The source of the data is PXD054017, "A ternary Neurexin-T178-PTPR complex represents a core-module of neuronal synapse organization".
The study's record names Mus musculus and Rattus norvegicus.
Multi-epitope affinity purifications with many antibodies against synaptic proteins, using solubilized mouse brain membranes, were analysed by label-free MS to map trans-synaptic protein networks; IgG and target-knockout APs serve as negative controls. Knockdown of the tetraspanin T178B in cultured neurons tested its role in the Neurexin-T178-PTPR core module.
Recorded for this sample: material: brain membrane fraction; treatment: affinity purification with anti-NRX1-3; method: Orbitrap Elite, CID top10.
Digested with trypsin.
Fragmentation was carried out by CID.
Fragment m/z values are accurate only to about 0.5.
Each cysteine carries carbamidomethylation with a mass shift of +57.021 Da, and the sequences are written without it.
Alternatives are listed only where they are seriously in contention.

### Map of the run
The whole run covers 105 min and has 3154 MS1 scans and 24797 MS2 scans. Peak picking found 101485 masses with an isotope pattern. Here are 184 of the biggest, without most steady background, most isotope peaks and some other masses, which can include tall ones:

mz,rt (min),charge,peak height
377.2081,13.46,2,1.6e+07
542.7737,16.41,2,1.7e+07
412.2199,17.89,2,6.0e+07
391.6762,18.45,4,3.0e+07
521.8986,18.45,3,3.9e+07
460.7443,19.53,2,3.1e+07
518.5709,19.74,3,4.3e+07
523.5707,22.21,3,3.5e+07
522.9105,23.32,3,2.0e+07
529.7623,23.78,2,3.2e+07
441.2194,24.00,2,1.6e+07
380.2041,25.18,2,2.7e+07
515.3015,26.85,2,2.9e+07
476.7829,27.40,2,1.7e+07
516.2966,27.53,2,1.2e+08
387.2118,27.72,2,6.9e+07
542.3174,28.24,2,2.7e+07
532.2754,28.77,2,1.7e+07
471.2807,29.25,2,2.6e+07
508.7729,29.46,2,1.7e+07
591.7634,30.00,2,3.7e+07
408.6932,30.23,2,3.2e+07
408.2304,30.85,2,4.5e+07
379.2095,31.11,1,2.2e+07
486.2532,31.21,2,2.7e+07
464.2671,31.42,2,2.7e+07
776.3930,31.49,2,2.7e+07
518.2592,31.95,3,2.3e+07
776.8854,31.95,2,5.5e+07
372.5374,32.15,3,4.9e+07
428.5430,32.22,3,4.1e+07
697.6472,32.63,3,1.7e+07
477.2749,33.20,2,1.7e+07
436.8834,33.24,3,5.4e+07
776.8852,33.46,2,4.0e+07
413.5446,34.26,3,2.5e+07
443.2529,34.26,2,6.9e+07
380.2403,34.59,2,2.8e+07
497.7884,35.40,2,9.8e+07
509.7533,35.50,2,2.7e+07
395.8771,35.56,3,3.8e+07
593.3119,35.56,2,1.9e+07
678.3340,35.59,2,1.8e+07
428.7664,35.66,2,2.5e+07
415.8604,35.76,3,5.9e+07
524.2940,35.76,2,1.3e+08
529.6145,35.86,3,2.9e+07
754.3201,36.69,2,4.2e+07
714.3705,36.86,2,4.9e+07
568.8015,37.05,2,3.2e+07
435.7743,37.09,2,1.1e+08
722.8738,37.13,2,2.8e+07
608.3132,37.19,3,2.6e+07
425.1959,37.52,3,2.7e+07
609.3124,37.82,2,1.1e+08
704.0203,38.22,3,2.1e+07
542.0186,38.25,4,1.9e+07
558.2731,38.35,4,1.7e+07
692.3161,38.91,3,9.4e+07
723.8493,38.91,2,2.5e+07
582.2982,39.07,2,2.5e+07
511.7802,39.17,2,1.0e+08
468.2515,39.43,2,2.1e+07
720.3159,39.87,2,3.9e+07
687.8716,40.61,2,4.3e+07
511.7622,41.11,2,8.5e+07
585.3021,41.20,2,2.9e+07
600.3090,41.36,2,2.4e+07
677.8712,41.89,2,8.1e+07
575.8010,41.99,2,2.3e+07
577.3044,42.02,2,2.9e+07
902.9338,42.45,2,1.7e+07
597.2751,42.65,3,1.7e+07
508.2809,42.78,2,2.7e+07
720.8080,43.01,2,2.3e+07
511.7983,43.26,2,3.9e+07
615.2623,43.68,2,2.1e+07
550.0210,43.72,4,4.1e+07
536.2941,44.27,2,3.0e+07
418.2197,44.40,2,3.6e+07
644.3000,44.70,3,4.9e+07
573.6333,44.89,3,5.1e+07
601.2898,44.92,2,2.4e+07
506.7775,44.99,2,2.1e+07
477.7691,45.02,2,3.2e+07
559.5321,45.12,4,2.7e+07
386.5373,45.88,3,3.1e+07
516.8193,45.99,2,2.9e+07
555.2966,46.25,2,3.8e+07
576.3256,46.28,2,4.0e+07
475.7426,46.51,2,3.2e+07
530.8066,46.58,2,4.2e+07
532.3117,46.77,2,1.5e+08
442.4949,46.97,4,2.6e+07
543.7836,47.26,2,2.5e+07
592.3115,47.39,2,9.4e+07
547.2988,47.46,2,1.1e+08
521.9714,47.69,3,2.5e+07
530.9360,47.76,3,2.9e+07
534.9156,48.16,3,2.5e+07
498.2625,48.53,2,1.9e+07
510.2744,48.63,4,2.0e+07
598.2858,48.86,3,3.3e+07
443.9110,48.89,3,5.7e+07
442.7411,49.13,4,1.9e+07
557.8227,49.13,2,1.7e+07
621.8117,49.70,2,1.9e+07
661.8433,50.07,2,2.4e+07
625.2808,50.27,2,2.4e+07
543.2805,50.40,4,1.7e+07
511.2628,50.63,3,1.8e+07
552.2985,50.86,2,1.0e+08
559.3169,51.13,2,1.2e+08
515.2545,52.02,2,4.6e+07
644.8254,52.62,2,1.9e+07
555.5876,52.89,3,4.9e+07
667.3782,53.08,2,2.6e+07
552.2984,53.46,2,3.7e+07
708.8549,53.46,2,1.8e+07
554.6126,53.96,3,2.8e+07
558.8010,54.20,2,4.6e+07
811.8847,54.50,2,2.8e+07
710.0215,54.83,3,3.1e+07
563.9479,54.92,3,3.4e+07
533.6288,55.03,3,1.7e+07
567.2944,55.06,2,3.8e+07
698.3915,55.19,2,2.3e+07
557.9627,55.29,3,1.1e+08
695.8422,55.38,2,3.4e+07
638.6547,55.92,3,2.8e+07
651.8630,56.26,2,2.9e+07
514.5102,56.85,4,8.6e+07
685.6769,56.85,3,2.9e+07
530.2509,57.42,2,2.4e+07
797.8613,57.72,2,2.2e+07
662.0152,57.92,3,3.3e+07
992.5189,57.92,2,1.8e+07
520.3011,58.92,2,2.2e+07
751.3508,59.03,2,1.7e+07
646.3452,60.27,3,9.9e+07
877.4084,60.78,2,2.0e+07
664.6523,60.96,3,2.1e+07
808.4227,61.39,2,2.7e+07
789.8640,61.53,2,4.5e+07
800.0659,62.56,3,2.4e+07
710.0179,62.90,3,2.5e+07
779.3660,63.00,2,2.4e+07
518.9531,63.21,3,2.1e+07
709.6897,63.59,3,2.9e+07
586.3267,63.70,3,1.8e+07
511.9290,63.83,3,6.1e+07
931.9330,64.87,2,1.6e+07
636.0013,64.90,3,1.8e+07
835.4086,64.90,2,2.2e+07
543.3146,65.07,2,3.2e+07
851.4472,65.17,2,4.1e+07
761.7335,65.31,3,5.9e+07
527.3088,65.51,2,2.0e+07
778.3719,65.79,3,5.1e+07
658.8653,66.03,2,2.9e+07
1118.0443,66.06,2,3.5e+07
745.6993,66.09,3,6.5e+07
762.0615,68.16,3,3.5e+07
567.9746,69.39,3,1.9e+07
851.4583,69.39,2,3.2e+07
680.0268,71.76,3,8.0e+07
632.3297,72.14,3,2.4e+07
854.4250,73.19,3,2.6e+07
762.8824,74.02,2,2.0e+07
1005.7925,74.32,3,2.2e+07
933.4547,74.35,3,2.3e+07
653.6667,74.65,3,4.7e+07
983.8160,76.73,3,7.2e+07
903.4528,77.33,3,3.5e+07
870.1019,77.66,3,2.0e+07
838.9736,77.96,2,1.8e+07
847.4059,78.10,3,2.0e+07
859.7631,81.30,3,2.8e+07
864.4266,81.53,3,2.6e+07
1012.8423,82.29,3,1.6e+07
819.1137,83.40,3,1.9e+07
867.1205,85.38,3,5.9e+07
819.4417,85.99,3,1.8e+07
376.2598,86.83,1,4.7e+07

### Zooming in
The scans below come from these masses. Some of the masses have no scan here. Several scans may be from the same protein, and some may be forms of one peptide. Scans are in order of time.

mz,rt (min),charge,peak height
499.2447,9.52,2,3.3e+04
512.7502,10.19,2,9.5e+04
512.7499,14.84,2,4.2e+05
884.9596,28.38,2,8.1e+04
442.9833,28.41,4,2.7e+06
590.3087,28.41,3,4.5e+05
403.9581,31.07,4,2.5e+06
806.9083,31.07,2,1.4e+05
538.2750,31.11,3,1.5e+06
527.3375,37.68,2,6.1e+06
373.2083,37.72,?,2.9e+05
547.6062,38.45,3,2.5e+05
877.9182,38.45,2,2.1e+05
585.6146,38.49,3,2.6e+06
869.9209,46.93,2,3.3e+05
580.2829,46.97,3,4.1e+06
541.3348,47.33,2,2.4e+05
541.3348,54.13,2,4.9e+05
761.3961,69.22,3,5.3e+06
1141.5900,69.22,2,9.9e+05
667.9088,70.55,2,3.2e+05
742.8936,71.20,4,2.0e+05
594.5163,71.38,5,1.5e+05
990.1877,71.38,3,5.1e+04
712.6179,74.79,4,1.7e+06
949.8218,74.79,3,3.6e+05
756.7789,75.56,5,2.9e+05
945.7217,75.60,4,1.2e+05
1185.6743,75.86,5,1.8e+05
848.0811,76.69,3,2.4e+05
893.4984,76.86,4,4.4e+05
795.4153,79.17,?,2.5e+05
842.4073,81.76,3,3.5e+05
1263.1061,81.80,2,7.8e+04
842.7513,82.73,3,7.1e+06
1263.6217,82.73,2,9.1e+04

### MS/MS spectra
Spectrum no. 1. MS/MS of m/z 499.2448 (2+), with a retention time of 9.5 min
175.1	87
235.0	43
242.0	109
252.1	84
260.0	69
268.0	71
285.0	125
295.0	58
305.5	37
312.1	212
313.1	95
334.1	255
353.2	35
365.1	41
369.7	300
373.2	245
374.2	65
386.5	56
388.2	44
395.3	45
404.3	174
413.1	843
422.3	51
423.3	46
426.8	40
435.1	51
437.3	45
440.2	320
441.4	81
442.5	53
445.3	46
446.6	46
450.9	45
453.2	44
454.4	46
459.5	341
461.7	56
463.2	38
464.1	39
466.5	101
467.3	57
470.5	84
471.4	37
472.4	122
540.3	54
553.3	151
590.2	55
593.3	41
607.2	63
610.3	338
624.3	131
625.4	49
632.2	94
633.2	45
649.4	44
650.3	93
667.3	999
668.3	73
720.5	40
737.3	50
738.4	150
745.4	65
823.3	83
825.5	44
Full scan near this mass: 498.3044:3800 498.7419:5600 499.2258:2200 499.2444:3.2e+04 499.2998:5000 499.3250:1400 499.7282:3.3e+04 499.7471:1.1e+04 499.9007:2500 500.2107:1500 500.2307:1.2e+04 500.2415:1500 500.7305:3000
Hits: {"GN(deam)SAGGLQHR": "almost certain"}
Interpreted peaks: y1 175.1, b3-H2O 242.0, b3 260.0, y2 312.1, y6^2 334.1, y7^2 369.7, b5 388.2, y8^2 413.1, y3-H2O 422.3, y3 440.2, b6 445.3, b7-H2O 540.3, y4 553.3, y5-NH3 593.3, y5 610.3, y6-NH3 650.3, y6 667.3, y7 738.4, b9 823.3, y8 825.5

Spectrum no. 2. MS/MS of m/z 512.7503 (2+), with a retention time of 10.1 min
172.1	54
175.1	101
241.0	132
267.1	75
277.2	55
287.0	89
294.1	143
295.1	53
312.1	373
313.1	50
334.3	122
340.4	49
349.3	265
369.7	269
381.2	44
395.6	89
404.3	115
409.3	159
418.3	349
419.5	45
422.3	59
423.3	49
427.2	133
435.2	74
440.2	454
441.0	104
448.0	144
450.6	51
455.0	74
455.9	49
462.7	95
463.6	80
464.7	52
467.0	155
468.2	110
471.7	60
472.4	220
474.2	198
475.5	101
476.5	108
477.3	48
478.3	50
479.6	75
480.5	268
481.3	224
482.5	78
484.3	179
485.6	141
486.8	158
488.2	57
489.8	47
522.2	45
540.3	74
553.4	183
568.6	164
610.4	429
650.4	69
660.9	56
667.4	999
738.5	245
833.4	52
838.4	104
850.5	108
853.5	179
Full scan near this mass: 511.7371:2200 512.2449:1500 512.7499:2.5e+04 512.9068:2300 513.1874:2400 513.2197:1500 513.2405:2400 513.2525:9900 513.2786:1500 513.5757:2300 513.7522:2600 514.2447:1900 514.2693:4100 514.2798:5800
Against scan 1, this peptide measures about 27.01 Da heavier. Shared peaks include scan 1's y2, y3, y4, y5, y6, y6^2, y7 and y7^2. Shifted by that mass: that scan's b3 to 287.0, b9 to 850.5.
Hits: {"GNS(fo)AGGLQHR": "highly likely"}
Interpreted peaks: b2 172.1, y1 175.1, b3 287.0, y2-H2O 294.1, y2 312.1, y6^2 334.3, y7^2 369.7, y8-H2O^2 418.3, y3-H2O 422.3, y8^2 427.2, y3 440.2, y9^2 484.3, y4 553.4, y5 610.4, y6-NH3 650.4, y6 667.4, y7 738.5, b9-NH3 833.4, b9 850.5, y8 853.5

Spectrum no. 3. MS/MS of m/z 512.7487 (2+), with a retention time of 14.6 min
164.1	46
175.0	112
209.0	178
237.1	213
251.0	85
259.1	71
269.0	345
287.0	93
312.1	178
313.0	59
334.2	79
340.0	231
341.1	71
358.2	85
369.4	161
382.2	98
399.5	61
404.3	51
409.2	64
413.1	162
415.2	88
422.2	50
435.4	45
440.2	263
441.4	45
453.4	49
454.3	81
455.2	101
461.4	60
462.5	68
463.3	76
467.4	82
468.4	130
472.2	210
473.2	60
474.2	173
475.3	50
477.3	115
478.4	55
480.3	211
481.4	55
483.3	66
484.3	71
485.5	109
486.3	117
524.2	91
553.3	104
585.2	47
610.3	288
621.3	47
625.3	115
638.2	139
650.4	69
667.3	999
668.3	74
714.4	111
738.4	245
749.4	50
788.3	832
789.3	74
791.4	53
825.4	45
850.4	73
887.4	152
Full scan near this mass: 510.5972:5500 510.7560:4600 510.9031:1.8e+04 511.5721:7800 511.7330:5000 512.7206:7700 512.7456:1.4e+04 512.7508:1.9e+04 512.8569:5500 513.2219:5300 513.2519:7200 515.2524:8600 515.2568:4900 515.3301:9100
The same precursor as scan 2, but 4 min later. A modification may sit on another residue here, which would move the fragments between the two sites. Shared peaks include that scan's y1, y2, y3, y4, y5, y6, y6^2 and y7.
Hits: {"(fo)-GNSAGGLQHR": "highly likely"}
Interpreted peaks: y1 175.0, a3 259.1, b3-H2O 269.0, b3 287.0, y2 312.1, y6^2 334.2, b4-H2O 340.0, b4 358.2, y8^2 413.1, b5 415.2, y3-H2O 422.2, y3 440.2, y3 iso1 441.4, b6-NH3 455.2, b6 472.2, b6 iso1 473.2, y4 553.3, b7 585.2, y5 610.3, y6-NH3 650.4, y6 667.3, y6 iso1 668.3, y7 738.4, y8 825.4, b9 850.4

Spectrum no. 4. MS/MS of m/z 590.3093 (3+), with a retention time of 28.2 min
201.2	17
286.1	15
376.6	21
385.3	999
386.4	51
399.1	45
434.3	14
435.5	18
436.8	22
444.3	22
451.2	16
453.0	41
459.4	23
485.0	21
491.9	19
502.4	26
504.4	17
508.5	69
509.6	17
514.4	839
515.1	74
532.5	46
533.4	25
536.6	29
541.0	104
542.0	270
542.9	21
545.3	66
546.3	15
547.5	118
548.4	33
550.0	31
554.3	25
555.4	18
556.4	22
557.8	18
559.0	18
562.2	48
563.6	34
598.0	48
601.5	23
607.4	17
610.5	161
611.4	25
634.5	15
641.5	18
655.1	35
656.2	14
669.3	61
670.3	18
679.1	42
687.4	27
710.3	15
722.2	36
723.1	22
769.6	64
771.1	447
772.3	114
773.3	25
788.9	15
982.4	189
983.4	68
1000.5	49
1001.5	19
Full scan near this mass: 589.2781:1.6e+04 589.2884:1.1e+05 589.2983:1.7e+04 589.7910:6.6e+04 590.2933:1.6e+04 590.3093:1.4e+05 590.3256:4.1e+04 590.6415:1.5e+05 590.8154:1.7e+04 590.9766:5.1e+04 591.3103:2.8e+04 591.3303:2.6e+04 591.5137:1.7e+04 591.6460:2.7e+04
Hits: {"EVPSHHPTDPVELRR": "almost certain"}
Interpreted peaks: y6^2 385.3, y3 444.3, y13^3 514.4, y9^2 542.0, y14^3 547.5, y4-NH3 556.4, y10^2 610.5, b6-H2O 669.3, b6-H2O iso1 670.3, y11^2 679.1, b6 687.4, y6 769.6, y13^2 771.1, b9-H2O 982.4, b9-H2O iso1 983.4, b9 1000.5, b9 iso1 1001.5

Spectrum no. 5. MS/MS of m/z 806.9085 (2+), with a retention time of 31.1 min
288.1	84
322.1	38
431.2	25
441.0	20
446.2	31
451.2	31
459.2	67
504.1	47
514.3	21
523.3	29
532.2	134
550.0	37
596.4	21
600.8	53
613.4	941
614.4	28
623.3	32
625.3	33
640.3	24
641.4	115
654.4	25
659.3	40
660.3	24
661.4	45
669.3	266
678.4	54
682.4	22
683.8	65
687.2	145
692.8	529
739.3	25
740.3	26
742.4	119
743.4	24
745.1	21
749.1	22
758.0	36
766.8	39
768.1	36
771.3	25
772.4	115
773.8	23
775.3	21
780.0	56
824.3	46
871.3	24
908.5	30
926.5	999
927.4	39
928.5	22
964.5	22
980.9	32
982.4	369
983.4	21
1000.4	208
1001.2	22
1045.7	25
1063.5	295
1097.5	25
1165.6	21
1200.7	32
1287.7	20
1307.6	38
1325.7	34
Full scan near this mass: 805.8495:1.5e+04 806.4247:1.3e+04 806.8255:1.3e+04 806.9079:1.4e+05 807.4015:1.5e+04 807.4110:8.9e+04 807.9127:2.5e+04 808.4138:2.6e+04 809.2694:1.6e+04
Against scan 4, this peptide measures about 156.10 Da lighter. Recurring here: that scan's b6 and b9. Moved by the same mass, divided by the ion's charge: that scan's y3 to 288.1 (y2 here), y6 to 613.4 (y5 here), y11^2 to 600.8 (y10^2 here), y13^2 to 692.8 (y12^2 here).
Hits: {"EVPSHHPTDPVELR": "almost certain"}
Interpreted peaks: y2 288.1, b5-H2O 532.2, y5-NH3 596.4, y10^2 600.8, y5 613.4, y5 iso1 614.4, a6 659.3, b6-H2O 669.3, b6 687.2, y12^2 692.8, y13^2 742.4, y8-H2O 908.5, y8 926.5, y8 iso1 927.4, b9-H2O 982.4, b9-H2O iso1 983.4, b9 1000.4, y9 1063.5, b10 1097.5, y10 1200.7, y11 1287.7, b12-H2O 1307.6, b12 1325.7

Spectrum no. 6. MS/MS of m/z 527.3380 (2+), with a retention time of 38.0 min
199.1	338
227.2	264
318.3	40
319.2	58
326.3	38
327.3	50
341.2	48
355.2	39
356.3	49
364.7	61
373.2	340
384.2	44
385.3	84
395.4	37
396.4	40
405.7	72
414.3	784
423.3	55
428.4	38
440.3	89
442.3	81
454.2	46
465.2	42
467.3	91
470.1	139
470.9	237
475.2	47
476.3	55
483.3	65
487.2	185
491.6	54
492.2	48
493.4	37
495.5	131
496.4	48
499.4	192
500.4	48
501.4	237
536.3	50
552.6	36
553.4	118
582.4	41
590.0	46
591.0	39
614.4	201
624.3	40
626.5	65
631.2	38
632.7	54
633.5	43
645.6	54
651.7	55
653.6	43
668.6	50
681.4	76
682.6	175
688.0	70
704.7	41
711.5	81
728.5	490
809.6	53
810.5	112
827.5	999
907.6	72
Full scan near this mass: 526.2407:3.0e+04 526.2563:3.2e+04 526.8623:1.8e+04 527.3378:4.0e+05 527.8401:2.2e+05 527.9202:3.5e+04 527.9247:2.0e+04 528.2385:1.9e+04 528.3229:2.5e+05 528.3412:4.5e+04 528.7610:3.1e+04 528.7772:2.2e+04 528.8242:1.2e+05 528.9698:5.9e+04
Hits: {"LIVNLKPEK": "almost certain"}
Interpreted peaks: a2 199.1, b2 227.2, b3 326.3, y3 373.2, y7^2 414.3, b4-NH3 423.3, b4 440.3, y8^2 470.9, y4-H2O 483.3, y4 501.4, b5-NH3 536.3, b5 553.4, y5 614.4, y6-NH3 711.5, y6 728.5, y7-H2O 809.6, y7-NH3 810.5, y7 827.5, b8 907.6

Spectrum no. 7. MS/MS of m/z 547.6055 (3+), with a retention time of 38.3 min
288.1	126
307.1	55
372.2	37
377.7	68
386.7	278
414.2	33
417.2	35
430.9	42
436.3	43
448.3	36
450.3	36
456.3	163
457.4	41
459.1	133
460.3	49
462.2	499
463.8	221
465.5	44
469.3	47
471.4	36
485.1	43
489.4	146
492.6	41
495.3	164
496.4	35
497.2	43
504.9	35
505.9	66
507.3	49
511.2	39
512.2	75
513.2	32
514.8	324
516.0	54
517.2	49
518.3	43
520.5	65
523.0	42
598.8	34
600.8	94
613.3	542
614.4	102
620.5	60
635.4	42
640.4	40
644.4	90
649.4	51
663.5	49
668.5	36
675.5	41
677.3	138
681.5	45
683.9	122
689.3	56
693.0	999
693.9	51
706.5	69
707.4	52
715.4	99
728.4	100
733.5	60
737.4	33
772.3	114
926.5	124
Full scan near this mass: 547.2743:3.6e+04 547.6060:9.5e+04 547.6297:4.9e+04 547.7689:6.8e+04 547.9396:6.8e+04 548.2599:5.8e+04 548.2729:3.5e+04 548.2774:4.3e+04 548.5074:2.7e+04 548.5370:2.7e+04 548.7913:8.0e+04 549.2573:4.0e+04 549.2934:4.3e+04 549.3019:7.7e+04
Relative to scan 5, the neutral mass is about 27.99 Da heavier. Shared peaks include that scan's y2, y5, y8, y10^2 and y12^2. Shifted by that mass: scan 5's b6 to 715.4.
Hits: {"(fo)-EVPSHHPTDPVELR": "more likely than not"}
Interpreted peaks: y2 288.1, y3 417.2, y12^3 462.2, y8^2 463.8, y13^3 495.3, b9^2 514.8, y10^2 600.8, y5 613.3, y5 iso1 614.4, y11^2 644.4, b12^2 677.3, y12-H2O^2 683.9, y12^2 693.0, b6 715.4, y6 728.4, y8 926.5

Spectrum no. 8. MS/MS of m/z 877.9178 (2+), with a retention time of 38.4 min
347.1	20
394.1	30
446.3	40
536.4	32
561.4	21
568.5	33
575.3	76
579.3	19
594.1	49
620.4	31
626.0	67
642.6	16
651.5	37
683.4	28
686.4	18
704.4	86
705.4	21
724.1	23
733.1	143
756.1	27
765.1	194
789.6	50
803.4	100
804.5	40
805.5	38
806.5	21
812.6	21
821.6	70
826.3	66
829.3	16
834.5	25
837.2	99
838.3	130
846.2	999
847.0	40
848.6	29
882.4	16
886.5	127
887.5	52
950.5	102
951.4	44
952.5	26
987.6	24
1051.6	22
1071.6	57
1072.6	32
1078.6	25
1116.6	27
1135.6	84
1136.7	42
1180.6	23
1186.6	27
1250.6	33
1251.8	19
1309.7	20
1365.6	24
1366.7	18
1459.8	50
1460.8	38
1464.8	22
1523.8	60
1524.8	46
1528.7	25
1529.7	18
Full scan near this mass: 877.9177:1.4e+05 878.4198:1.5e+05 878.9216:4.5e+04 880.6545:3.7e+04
Hits: {"ILYDDGKM(ox)VEEVDGR": "almost certain"}
Interpreted peaks: y3 347.1, y4 446.3, y10^2 568.5, y5 575.3, b5 620.4, y11^2 626.0, y12^2 683.4, y6 704.4, y6 iso1 705.4, y13^2 765.1, y7 803.4, y7 iso1 804.5, b7 805.5, b7 iso1 806.5, y8 950.5, y8 iso1 951.4, b8 952.5, b9 1051.6, y9 1078.6, y10 1135.6, y10 iso1 1136.7, b10 1180.6, y11 1250.6, b11 1309.7, y12 1365.6, y12 iso1 1366.7, b13 1523.8, b13 iso1 1524.8, y13 1528.7, y13 iso1 1529.7

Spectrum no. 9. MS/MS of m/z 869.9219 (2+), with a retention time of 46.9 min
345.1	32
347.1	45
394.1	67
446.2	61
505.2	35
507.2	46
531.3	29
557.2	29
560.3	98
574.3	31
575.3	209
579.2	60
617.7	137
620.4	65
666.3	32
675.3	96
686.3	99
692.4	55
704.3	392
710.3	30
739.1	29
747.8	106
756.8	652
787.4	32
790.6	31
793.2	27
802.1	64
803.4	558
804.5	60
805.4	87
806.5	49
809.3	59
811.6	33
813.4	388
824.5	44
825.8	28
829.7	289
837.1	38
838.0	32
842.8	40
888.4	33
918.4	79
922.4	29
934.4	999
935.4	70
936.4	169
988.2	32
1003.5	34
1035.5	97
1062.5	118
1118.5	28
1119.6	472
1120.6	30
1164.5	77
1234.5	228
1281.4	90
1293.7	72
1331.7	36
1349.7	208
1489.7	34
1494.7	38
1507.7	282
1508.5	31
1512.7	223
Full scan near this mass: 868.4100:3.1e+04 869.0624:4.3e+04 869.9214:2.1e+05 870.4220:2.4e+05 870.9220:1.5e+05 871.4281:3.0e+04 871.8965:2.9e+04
Against scan 8, this peptide measures about 15.99 Da lighter. Shared peaks include that scan's b5, b7, y3, y4, y5, y6 and y7. Shifted by that mass: that scan's b8 to 936.4, b9 to 1035.5, b10 to 1164.5, b11 to 1293.7, b13 to 1507.7.
Hits: {"ILYDDGKMVEEVDGR": "almost certain"}
Interpreted peaks: y3 347.1, y4 446.2, b4 505.2, y5-H2O 557.2, y10^2 560.3, y5 575.3, y11^2 617.7, b5 620.4, y12^2 675.3, y6-H2O 686.3, y6 704.3, y13-H2O^2 747.8, y13^2 756.8, b7-H2O 787.4, y7 803.4, y7 iso1 804.5, b7 805.4, b7 iso1 806.5, y14^2 813.4, b8-H2O 918.4, y8 934.4, y8 iso1 935.4, b8 936.4, b9 1035.5, y9 1062.5, y10 1119.6, y10 iso1 1120.6, b10 1164.5, y11 1234.5, b11 1293.7, y12-H2O 1331.7, y12 1349.7, b13-H2O 1489.7, y13-H2O 1494.7, b13 1507.7, b13 iso1 1508.5, y13 1512.7

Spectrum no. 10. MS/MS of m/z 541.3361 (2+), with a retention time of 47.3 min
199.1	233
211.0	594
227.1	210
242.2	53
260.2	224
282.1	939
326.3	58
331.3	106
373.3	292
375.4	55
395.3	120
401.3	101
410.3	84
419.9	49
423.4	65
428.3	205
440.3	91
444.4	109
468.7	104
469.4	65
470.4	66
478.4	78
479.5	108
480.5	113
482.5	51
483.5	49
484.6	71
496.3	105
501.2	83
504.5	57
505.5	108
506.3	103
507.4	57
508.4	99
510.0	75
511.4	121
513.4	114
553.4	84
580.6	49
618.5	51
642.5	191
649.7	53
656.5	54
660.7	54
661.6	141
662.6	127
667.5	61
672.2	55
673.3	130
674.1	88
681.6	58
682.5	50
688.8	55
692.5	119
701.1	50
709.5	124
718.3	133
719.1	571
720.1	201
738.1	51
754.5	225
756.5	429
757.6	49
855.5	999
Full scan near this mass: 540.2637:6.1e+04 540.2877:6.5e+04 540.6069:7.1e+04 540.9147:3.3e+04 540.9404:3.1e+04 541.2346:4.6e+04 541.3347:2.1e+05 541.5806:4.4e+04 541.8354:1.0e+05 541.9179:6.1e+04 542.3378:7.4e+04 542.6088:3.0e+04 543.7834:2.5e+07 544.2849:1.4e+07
Against scan 6, this peptide measures about 28.00 Da heavier. Shared peaks include that scan's b2, b3, b4, b5 and y3. Shifted by that mass, divided by the ion's charge: that scan's y5 to 642.5, y6 to 756.5, y7 to 855.5, y7^2 to 428.3.
Hits: {"LIVNLK(fo)PEK": "highly likely"}
Interpreted peaks: b2 227.1, b3 326.3, y3 373.3, b4-NH3 423.4, y7^2 428.3, b4 440.3, y4-H2O 511.4, b5 553.4, y5 642.5, a6 681.6, b6-NH3 692.5, b6 709.5, y6 756.5, y6 iso1 757.6, y7 855.5

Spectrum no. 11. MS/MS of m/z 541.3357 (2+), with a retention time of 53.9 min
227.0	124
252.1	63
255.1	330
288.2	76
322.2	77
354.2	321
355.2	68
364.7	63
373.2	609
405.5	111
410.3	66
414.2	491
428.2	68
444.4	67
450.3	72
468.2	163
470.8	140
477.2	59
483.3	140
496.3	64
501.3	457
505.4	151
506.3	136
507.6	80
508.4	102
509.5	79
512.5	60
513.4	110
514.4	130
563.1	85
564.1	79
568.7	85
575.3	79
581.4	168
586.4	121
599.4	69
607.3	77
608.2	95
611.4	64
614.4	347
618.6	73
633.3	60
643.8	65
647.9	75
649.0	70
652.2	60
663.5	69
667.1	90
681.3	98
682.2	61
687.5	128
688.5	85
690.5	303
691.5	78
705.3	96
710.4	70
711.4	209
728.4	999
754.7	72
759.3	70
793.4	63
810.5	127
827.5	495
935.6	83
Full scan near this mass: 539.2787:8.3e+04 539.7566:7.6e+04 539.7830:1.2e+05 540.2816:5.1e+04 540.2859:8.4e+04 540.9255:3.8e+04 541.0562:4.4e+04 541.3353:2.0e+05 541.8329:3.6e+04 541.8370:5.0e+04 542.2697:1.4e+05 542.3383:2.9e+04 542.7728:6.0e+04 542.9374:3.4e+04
Against scan 6, this peptide measures about 28.00 Da heavier. Shared peaks include that scan's y3, y4, y5, y6, y7, y7^2 and y8^2. Shifted by that mass: scan 6's b2 to 255.1, b3 to 354.2, b4 to 468.2, b5 to 581.4, b8 to 935.6.
Hits: {"(fo)-LIVNLKPEK": "highly likely"}
Interpreted peaks: a2 227.0, b2 255.1, b3 354.2, y6^2 364.7, y3 373.2, y7^2 414.2, b4-H2O 450.3, b4 468.2, y8^2 470.8, y4-H2O 483.3, y4 501.3, b5 581.4, y5 614.4, y6-H2O 710.4, y6-NH3 711.4, y6 728.4, y7-NH3 810.5, y7 827.5, b8 935.6

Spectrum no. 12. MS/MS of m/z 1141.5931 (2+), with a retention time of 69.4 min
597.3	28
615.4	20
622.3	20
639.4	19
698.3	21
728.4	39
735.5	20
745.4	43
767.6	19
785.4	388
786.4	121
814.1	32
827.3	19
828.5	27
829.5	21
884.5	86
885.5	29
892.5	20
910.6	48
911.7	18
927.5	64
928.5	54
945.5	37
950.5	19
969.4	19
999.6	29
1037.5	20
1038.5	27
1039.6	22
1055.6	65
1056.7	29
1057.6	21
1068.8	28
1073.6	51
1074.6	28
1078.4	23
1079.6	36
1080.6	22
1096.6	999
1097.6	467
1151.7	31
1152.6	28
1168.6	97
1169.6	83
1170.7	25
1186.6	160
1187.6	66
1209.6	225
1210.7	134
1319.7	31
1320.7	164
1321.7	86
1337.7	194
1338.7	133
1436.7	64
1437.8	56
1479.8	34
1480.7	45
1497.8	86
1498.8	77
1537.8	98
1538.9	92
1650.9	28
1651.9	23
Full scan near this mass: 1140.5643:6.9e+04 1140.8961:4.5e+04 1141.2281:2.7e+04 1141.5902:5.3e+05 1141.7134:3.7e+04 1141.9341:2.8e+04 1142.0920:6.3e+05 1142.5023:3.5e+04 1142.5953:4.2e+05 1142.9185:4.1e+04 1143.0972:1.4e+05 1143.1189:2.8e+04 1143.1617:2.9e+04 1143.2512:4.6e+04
Hits: {"TNLDGMITVQLPDVPANENIK": "highly likely"}
Interpreted peaks: b7-NH3 728.4, b7 745.4, y7 785.4, y7 iso1 786.4, b8-H2O 828.5, y8 884.5, y8 iso1 885.5, b9-H2O 927.5, b9 945.5, y9 999.6, b10-H2O 1055.6, b10 1073.6, b10 iso1 1074.6, y10-NH3 1079.6, y10-NH3 iso1 1080.6, y10 1096.6, y10 iso1 1097.6, b11-H2O 1168.6, b11 1186.6, b11 iso1 1187.6, y11 1209.6, y11 iso1 1210.7, y12-H2O 1319.7, y12-NH3 1320.7, y12-NH3 iso1 1321.7, y12 1337.7, y12 iso1 1338.7, y13 1436.7, y13 iso1 1437.8, b14-H2O 1479.8, b14-NH3 1480.7, b14 1497.8, b14 iso1 1498.8, y14 1537.8, y14 iso1 1538.9, y15 1650.9, y15 iso1 1651.9

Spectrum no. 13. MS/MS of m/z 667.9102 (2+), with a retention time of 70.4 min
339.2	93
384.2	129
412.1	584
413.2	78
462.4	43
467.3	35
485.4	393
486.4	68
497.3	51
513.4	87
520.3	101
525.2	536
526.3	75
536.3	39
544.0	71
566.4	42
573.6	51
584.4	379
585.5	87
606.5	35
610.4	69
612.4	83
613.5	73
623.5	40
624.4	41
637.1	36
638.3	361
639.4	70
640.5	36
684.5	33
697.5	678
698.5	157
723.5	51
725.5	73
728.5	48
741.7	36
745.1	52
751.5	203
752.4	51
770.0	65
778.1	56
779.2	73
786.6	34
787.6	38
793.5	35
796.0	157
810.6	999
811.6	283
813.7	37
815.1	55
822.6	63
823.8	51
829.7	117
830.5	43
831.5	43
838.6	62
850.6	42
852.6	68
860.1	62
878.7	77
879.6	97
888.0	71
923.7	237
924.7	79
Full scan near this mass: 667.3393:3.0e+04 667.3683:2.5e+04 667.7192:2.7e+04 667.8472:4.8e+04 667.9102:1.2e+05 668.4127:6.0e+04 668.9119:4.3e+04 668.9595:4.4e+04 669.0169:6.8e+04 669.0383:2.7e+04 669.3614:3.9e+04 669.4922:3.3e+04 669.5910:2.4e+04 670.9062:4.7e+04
Hits: {"(fo)-GYYIIIVPLKK": "highly likely"}
Interpreted peaks: a3 384.2, b3 412.1, b3 iso1 413.2, y4-H2O 467.3, y4 485.4, y4 iso1 486.4, a4 497.3, b4 525.2, b4 iso1 526.3, y5 584.4, y5 iso1 585.5, a5 610.4, b5 638.3, b5 iso1 639.4, y6 697.5, y6 iso1 698.5, b6 751.5, b6 iso1 752.4, y7-NH3 793.5, y7 810.6, y7 iso1 811.6, b7 850.6, y8 923.7, y8 iso1 924.7

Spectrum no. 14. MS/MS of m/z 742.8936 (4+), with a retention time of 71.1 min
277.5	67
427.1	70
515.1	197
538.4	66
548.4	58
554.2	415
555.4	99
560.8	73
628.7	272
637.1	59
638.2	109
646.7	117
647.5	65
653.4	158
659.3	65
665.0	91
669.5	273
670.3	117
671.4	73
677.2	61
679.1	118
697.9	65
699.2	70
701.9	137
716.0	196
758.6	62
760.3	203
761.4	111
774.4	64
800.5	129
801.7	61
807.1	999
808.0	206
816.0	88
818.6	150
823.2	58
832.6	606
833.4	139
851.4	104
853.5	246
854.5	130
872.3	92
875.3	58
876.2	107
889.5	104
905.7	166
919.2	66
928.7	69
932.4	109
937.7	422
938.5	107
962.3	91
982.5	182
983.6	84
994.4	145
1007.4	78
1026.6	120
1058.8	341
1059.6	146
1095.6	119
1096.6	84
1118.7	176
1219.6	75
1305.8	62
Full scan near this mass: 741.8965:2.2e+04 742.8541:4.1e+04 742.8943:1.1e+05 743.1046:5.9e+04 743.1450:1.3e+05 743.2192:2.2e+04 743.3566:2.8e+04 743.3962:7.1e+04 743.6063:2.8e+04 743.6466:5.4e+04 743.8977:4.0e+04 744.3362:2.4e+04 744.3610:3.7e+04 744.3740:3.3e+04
Hits: {"RLNFQTPGM(ox)ASHPPIPILELADHIER": "almost certain"}
Interpreted peaks: y7^2 427.1, y14^3 538.4, y9^2 548.4, y4 554.2, y4 iso1 555.4, y11^2 653.4, b5 659.3, y5 669.5, y5 iso1 670.3, b12^2 679.1, y13^2 758.6, b6 760.3, b6 iso1 761.4, y14^2 807.1, b15^2 832.6, y7 853.5, y7 iso1 854.5, b24^3 889.5, y16^2 919.2, b25^3 or y25-H2O^3 932.4, b17^2 937.7, y8 982.5, y8 iso1 983.6, b18^2 994.4, b19^2 1058.8, y9 1095.6, y9 iso1 1096.6, y11 1305.8

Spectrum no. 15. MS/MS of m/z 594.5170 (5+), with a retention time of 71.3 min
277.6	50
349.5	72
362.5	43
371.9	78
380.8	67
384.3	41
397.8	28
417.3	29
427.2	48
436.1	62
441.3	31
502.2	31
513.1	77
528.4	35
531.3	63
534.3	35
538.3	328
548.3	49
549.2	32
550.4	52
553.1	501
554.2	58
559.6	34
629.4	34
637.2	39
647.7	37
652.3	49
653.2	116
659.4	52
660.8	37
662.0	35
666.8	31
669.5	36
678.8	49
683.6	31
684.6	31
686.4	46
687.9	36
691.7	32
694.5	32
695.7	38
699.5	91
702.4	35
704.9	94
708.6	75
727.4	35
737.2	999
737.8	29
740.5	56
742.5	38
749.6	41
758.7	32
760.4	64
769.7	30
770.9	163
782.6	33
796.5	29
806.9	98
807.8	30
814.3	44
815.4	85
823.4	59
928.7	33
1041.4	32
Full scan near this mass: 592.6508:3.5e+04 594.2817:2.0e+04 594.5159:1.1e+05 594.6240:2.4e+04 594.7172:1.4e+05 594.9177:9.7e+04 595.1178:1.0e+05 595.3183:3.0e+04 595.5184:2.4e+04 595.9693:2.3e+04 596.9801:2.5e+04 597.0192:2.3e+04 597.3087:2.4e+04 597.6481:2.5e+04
The same neutral mass as scan 14, at another charge and at about the same time. Recurring here: scan 14's b5, b6, y11^2, y14^2 and y14^3.
Hits: {"RLNFQTPGM(ox)ASHPPIPILELADHIER": "almost certain"}
Interpreted peaks: b3 384.3, y3 417.3, y14^3 538.3, y11^2 653.2, b5 659.4, y19^3 704.9, y20^3 737.2, y6 740.5, b6 760.4, y21^3 770.9, y14^2 806.9

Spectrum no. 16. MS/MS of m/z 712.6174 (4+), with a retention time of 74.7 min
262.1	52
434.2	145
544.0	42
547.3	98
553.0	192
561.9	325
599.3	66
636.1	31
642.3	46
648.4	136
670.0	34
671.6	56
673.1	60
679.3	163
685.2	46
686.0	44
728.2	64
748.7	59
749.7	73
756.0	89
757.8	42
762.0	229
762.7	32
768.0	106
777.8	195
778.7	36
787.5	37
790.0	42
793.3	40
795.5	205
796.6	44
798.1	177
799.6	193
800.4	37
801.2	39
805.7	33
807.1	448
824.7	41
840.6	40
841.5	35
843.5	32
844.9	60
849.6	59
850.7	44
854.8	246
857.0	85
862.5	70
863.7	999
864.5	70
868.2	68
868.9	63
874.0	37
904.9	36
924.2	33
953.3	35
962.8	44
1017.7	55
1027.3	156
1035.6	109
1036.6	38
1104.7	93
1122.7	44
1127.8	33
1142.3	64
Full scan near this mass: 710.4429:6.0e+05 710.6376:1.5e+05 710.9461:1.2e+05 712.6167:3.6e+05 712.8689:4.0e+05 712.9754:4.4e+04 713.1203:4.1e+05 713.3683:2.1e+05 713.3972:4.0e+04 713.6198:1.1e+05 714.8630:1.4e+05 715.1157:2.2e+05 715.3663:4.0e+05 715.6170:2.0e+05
Hits: {"EVELKPYIAAHFDVLPTEFTLGDDK": "almost certain"}
Interpreted peaks: y2 262.1, y4 434.2, y5 547.3, y10^2 561.9, b5 599.3, y6 648.4, b20^3 768.0, y7 795.5, y7 iso1 796.6, b14-H2O^2 798.1, b14^2 807.1, b15-H2O^2 or b15-NH3^2 854.8, b15^2 863.7, b18^2 1027.3, y10 1122.7

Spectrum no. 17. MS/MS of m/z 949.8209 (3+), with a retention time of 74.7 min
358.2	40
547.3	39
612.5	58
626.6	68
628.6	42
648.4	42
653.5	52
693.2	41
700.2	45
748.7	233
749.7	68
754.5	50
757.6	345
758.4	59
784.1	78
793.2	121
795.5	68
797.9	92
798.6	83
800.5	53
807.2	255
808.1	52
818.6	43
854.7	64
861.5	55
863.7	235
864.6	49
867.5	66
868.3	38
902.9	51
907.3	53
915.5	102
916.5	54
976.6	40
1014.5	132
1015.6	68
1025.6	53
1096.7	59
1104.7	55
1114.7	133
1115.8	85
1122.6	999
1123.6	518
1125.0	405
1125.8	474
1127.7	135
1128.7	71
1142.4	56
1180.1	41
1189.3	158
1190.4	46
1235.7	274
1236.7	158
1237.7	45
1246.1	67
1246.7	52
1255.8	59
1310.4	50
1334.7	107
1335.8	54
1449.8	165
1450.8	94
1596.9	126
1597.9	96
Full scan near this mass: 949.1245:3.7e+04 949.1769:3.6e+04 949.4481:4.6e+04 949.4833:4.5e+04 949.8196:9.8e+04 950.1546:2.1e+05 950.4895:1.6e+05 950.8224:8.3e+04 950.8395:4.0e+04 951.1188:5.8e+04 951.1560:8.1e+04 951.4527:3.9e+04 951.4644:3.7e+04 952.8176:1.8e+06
The same neutral mass as scan 16, in a different charge state and at about the same time. Recurring here: scan 16's b14^2, b15^2, y5, y6, y7 and y10.
Hits: {"EVELKPYIAAHFDVLPTEFTLGDDK": "almost certain"}
Interpreted peaks: b3 358.2, y5 547.3, y6 648.4, b13-H2O^2 748.7, b13^2 757.6, y21^3 793.2, y7 795.5, b14-H2O^2 797.9, b14^2 807.2, b15^2 863.7, y15^2 867.5, b10-H2O 1096.7, b10 1114.7, b10 iso1 1115.8, y10 1122.6, y10 iso1 1123.6, y20^2 1125.0, y21-H2O^2 1180.1, y21^2 1189.3, y11 1235.7, y11 iso1 1236.7, y23^2 1310.4, y12 1334.7, y12 iso1 1335.8, y13 1449.8, y13 iso1 1450.8, y14 1596.9, y14 iso1 1597.9

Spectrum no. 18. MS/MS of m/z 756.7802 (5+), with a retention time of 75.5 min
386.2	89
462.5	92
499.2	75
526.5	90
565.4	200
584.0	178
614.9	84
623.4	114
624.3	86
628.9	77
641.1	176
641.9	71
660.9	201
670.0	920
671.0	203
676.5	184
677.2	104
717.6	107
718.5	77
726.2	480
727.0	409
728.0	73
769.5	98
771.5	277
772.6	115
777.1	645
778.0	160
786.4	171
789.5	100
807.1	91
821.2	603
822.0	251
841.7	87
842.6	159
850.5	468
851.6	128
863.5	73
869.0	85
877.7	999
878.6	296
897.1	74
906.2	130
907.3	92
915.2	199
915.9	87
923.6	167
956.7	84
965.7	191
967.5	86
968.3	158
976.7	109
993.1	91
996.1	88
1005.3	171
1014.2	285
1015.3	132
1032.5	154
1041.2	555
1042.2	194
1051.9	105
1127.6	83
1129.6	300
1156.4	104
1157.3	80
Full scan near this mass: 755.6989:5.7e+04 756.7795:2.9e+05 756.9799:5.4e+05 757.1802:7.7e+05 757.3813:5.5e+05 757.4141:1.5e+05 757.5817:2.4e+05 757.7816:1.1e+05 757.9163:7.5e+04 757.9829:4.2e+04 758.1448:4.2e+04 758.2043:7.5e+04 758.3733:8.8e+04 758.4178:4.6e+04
Hits: {"(fo)-EVELKPYIAAHFDVLPTEFTLGDDKHYGGFTNK": "highly likely"}
Interpreted peaks: b3 386.2, b4 499.2, y10^2 584.0, y6 623.4, y12^2 670.0, y14^2 or b20^3 777.1, y7 786.4, b14^2 821.2, y15^2 850.5, b15^2 877.7, y16^2 915.2, y8 923.6, y17^2 965.7, b17^2 976.7, y18^2 1014.2, b18^2 1041.2

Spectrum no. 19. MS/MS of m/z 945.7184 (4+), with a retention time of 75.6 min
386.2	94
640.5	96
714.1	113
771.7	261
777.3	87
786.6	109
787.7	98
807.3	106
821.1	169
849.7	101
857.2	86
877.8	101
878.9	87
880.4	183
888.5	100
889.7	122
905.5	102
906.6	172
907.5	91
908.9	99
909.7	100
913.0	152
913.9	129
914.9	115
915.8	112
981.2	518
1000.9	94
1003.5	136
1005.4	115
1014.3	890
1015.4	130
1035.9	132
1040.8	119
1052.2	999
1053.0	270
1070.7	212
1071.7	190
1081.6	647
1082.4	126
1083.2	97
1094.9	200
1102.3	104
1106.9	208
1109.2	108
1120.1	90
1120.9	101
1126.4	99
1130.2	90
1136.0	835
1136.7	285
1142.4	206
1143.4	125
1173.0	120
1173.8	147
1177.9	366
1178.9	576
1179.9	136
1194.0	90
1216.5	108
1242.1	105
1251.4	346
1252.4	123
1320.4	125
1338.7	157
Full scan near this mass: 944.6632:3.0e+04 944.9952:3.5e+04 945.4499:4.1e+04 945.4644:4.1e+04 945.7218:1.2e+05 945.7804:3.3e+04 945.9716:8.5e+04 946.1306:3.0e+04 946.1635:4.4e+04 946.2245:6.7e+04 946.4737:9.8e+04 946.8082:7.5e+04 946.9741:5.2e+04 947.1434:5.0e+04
The same neutral mass as scan 18, in a different charge state and at about the same time. Shared peaks include that scan's b3, b14^2, b15^2, y7 and y18^2.
Hits: {"(fo)-EVELKPYIAAHFDVLPTEFTLGDDKHYGGFTNK": "about even"}
Interpreted peaks: b3 386.2, b11^2 640.5, b12^2 or y19^3 714.1, b20^3 or y14^2 777.3, y7 786.6, b14^2 821.1, b15^2 877.8, y23^3 880.4, y8-H2O 905.5, y18^2 1014.3, y28^3 1052.2, y19^2 1070.7, y29^3 1094.9, y20^2 1120.1, y21^2 1177.9, y22^2 1251.4, y12 1338.7

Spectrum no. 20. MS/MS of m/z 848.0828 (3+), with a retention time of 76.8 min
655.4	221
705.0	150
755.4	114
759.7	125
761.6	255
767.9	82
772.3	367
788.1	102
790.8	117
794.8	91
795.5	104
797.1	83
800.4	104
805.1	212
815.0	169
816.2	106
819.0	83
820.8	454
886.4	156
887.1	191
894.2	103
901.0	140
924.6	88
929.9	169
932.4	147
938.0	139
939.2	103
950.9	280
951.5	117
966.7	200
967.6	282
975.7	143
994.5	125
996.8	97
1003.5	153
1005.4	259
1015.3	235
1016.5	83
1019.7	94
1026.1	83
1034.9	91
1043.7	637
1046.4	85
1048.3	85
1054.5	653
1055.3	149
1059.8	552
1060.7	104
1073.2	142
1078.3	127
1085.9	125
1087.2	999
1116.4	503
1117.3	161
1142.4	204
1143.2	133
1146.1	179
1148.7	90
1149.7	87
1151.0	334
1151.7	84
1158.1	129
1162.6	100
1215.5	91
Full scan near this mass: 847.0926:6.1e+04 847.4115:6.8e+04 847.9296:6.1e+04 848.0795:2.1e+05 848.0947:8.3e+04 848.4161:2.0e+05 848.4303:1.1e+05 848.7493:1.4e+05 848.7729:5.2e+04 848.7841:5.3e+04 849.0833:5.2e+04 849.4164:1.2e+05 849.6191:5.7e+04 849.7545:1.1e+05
Hits: {"QLQSGQEYVFFVLAVM(ox)DHAESK": "almost certain"}
Interpreted peaks: y13^2 755.4, y14^2 805.1, y15^2 886.4, y8 932.4, y16^2 950.9, y9 1003.5, y18^2 1043.7, y19^2 1087.2, y10 1116.4, y10 iso1 1117.3, y20^2 1151.0, b10-H2O 1162.6, y11 1215.5

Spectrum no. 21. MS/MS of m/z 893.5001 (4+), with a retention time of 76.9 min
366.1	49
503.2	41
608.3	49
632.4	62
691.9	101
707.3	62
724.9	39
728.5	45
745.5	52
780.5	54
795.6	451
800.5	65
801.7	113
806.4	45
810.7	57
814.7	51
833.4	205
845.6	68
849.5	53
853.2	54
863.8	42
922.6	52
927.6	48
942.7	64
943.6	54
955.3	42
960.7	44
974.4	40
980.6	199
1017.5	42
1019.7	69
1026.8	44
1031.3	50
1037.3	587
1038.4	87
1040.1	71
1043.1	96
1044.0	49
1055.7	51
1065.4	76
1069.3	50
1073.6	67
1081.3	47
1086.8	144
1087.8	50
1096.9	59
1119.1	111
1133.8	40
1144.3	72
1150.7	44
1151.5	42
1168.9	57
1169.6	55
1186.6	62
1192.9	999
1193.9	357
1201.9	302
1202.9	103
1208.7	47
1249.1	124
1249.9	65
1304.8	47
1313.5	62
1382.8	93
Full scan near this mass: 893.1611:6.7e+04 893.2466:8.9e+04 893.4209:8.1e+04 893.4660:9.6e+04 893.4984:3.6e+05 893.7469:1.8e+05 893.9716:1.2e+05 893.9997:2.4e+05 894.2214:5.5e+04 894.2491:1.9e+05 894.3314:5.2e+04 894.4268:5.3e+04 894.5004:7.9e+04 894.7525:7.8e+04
Hits: {"TNLDGMITVQLPDVPANENIKGYYIIIVPLKK as its M+1 isotope": "highly likely"}
Interpreted peaks: b6 632.4, y18^3 691.9, b7-NH3 728.5, b7 745.5, y21^3 795.6, y7 810.7, b16^2 or y22^3 833.4, y26^3 980.6, y18^2 1037.3, y28^3 1043.1, b10 1073.6, y9 or y19^2 1086.8, y30^3 1119.1, y20^2 1144.3, b11 1186.6, y21^2 1192.9, y22^2 1249.1, y10 1249.9, y23^2 1313.5

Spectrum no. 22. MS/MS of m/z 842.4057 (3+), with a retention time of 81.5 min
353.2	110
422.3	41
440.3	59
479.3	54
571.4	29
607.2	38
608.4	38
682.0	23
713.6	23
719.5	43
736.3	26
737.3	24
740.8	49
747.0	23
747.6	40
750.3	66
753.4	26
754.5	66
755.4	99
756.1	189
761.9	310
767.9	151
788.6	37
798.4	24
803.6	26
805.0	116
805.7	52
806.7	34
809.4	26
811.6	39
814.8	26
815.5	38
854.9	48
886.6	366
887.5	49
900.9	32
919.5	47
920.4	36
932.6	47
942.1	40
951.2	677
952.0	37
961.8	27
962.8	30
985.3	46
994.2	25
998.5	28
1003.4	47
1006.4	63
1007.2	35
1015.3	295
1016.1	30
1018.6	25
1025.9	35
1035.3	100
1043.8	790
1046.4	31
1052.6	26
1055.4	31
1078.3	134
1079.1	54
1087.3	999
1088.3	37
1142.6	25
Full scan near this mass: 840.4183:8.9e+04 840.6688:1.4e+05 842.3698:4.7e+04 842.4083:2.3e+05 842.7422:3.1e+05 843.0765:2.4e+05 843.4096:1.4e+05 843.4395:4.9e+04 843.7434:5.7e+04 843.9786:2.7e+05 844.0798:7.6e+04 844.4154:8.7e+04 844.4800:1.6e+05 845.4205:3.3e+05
Relative to scan 20, this peptide measures about 17.03 Da lighter. Shared peaks include that scan's y8, y9, y13^2, y14^2, y15^2, y16^2, y18^2 and y19^2.
Hits: {"(pyro)-QLQSGQEYVFFVLAVM(ox)DHAESK": "almost certain"}
Interpreted peaks: b3 353.2, b4-H2O 422.3, b4 440.3, b5-H2O 479.3, y5 571.4, y12^2 682.0, b7 754.5, y13^2 755.4, b13^2 761.9, y20^3 767.9, y14^2 805.0, y15^2 886.6, y8 932.6, y16^2 951.2, b9-H2O 998.5, y9 1003.4, y17^2 1015.3, y18^2 1043.8, y19-H2O^2 1078.3, y19^2 1087.3

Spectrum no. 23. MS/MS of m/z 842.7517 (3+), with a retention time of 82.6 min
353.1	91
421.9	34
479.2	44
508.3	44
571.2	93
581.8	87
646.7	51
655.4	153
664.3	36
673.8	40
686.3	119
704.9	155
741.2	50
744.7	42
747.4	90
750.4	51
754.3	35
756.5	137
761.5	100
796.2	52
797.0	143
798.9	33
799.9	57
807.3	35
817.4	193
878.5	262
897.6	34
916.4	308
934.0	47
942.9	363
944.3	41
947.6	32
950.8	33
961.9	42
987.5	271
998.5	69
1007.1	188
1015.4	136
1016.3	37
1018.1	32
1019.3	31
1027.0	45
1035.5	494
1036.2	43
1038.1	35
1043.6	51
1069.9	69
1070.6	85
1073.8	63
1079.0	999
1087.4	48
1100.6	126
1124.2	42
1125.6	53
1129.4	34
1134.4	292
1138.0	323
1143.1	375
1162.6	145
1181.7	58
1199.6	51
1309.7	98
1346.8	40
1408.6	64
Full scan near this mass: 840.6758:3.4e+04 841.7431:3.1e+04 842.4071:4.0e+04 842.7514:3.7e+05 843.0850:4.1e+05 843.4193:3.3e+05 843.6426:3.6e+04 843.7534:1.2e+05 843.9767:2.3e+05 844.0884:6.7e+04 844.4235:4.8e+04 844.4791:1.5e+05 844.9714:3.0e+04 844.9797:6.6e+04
Against scan 20, this peptide measures about 15.99 Da lighter. Moved by the same mass, divided by the ion's charge: scan 20's y8 to 916.4, y9 to 987.5, y10 to 1100.6, y13^2 to 747.4, y15^2 to 878.5.
Hits: {"QLQSGQEYVFFVLAVMDHAESK": "almost certain"}
Interpreted peaks: b3-NH3 353.1, y5 571.2, b11-H2O^2 655.4, y12^2 673.8, y6 686.3, b12-H2O^2 704.9, y13^2 747.4, b7-NH3 754.3, b13-H2O^2 761.5, y14^2 or b14-H2O^2 797.0, y7 817.4, y15^2 878.5, y8 916.4, y16-H2O^2 934.0, y16^2 942.9, y9 987.5, y17^2 1007.1, y18^2 1035.5, b18-H2O^2 1038.1, y19^2 1079.0, y10 1100.6, b20-H2O^2 1138.0, y20^2 1143.1, b10-H2O 1162.6, b11-H2O 1309.7, y12 1346.8

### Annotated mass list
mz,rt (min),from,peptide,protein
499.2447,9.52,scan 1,GN(deam)SAGGLQHR,Ptprd
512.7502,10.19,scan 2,GNS(fo)AGGLQHR,Ptprd
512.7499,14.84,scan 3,(fo)-GNSAGGLQHR,Ptprd
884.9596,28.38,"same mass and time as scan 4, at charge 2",EVPSHHPTDPVELRR,Ptprd
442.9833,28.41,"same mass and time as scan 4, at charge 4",EVPSHHPTDPVELRR,Ptprd
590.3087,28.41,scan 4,EVPSHHPTDPVELRR,Ptprd
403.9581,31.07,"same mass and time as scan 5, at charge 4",EVPSHHPTDPVELR,Ptprd
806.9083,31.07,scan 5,EVPSHHPTDPVELR,Ptprd
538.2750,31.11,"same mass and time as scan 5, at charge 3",EVPSHHPTDPVELR,Ptprd
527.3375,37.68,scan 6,LIVNLKPEK,Ptprd
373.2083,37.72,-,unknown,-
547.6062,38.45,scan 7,(fo)-EVPSHHPTDPVELR (uncertain),"Ptprd, if the peptide is right"
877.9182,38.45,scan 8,ILYDDGKM(ox)VEEVDGR,Ptprd
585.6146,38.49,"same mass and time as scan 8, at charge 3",ILYDDGKM(ox)VEEVDGR,Ptprd
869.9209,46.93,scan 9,ILYDDGKMVEEVDGR,Ptprd
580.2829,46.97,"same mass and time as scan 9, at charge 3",ILYDDGKMVEEVDGR,Ptprd
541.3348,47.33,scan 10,LIVNLK(fo)PEK,Ptprd
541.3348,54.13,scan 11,(fo)-LIVNLKPEK,Ptprd
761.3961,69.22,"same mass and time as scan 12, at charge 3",TNLDGMITVQLPDVPANENIK,Ptprd
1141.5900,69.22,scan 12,TNLDGMITVQLPDVPANENIK,Ptprd
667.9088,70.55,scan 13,(fo)-GYYIIIVPLKK,Ptprd
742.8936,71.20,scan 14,RLNFQTPGM(ox)ASHPPIPILELADHIER,Ptprd
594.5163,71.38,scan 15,RLNFQTPGM(ox)ASHPPIPILELADHIER,Ptprd
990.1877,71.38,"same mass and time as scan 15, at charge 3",RLNFQTPGM(ox)ASHPPIPILELADHIER,Ptprd
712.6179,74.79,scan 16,EVELKPYIAAHFDVLPTEFTLGDDK,Ptprd
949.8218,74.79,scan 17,EVELKPYIAAHFDVLPTEFTLGDDK,Ptprd
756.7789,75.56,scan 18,(fo)-EVELKPYIAAHFDVLPTEFTLGDDKHYGGFTNK,Ptprd
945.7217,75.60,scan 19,(fo)-EVELKPYIAAHFDVLPTEFTLGDDKHYGGFTNK (uncertain),"Ptprd, if the peptide is right"
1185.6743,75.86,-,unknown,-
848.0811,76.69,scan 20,QLQSGQEYVFFVLAVM(ox)DHAESK,Ptprd
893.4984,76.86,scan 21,TNLDGMITVQLPDVPANENIKGYYIIIVPLKK as its M+1 isotope,Ptprd
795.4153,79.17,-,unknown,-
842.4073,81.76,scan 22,(pyro)-QLQSGQEYVFFVLAVM(ox)DHAESK,Ptprd
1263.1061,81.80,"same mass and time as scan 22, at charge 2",(pyro)-QLQSGQEYVFFVLAVM(ox)DHAESK,Ptprd
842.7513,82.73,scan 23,QLQSGQEYVFFVLAVMDHAESK,Ptprd
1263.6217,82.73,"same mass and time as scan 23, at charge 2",QLQSGQEYVFFVLAVMDHAESK,Ptprd

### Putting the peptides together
- Scans 1, 2, 3, 4, 5, 6, 8, 9, 10, 11, 12, 13, 14, 15, 16, 17, 18, 20, 21, 22 and 23: 12 peptides of Receptor-type tyrosine-protein phosphatase delta (Ptprd, Q64487). These scans cover residues 1052-1066, 1071-1079, 1089-1098, 1118-1149, 1185-1239 and 1309-1348 of its 1912 residues. Scans 7 and 19 may belong here too.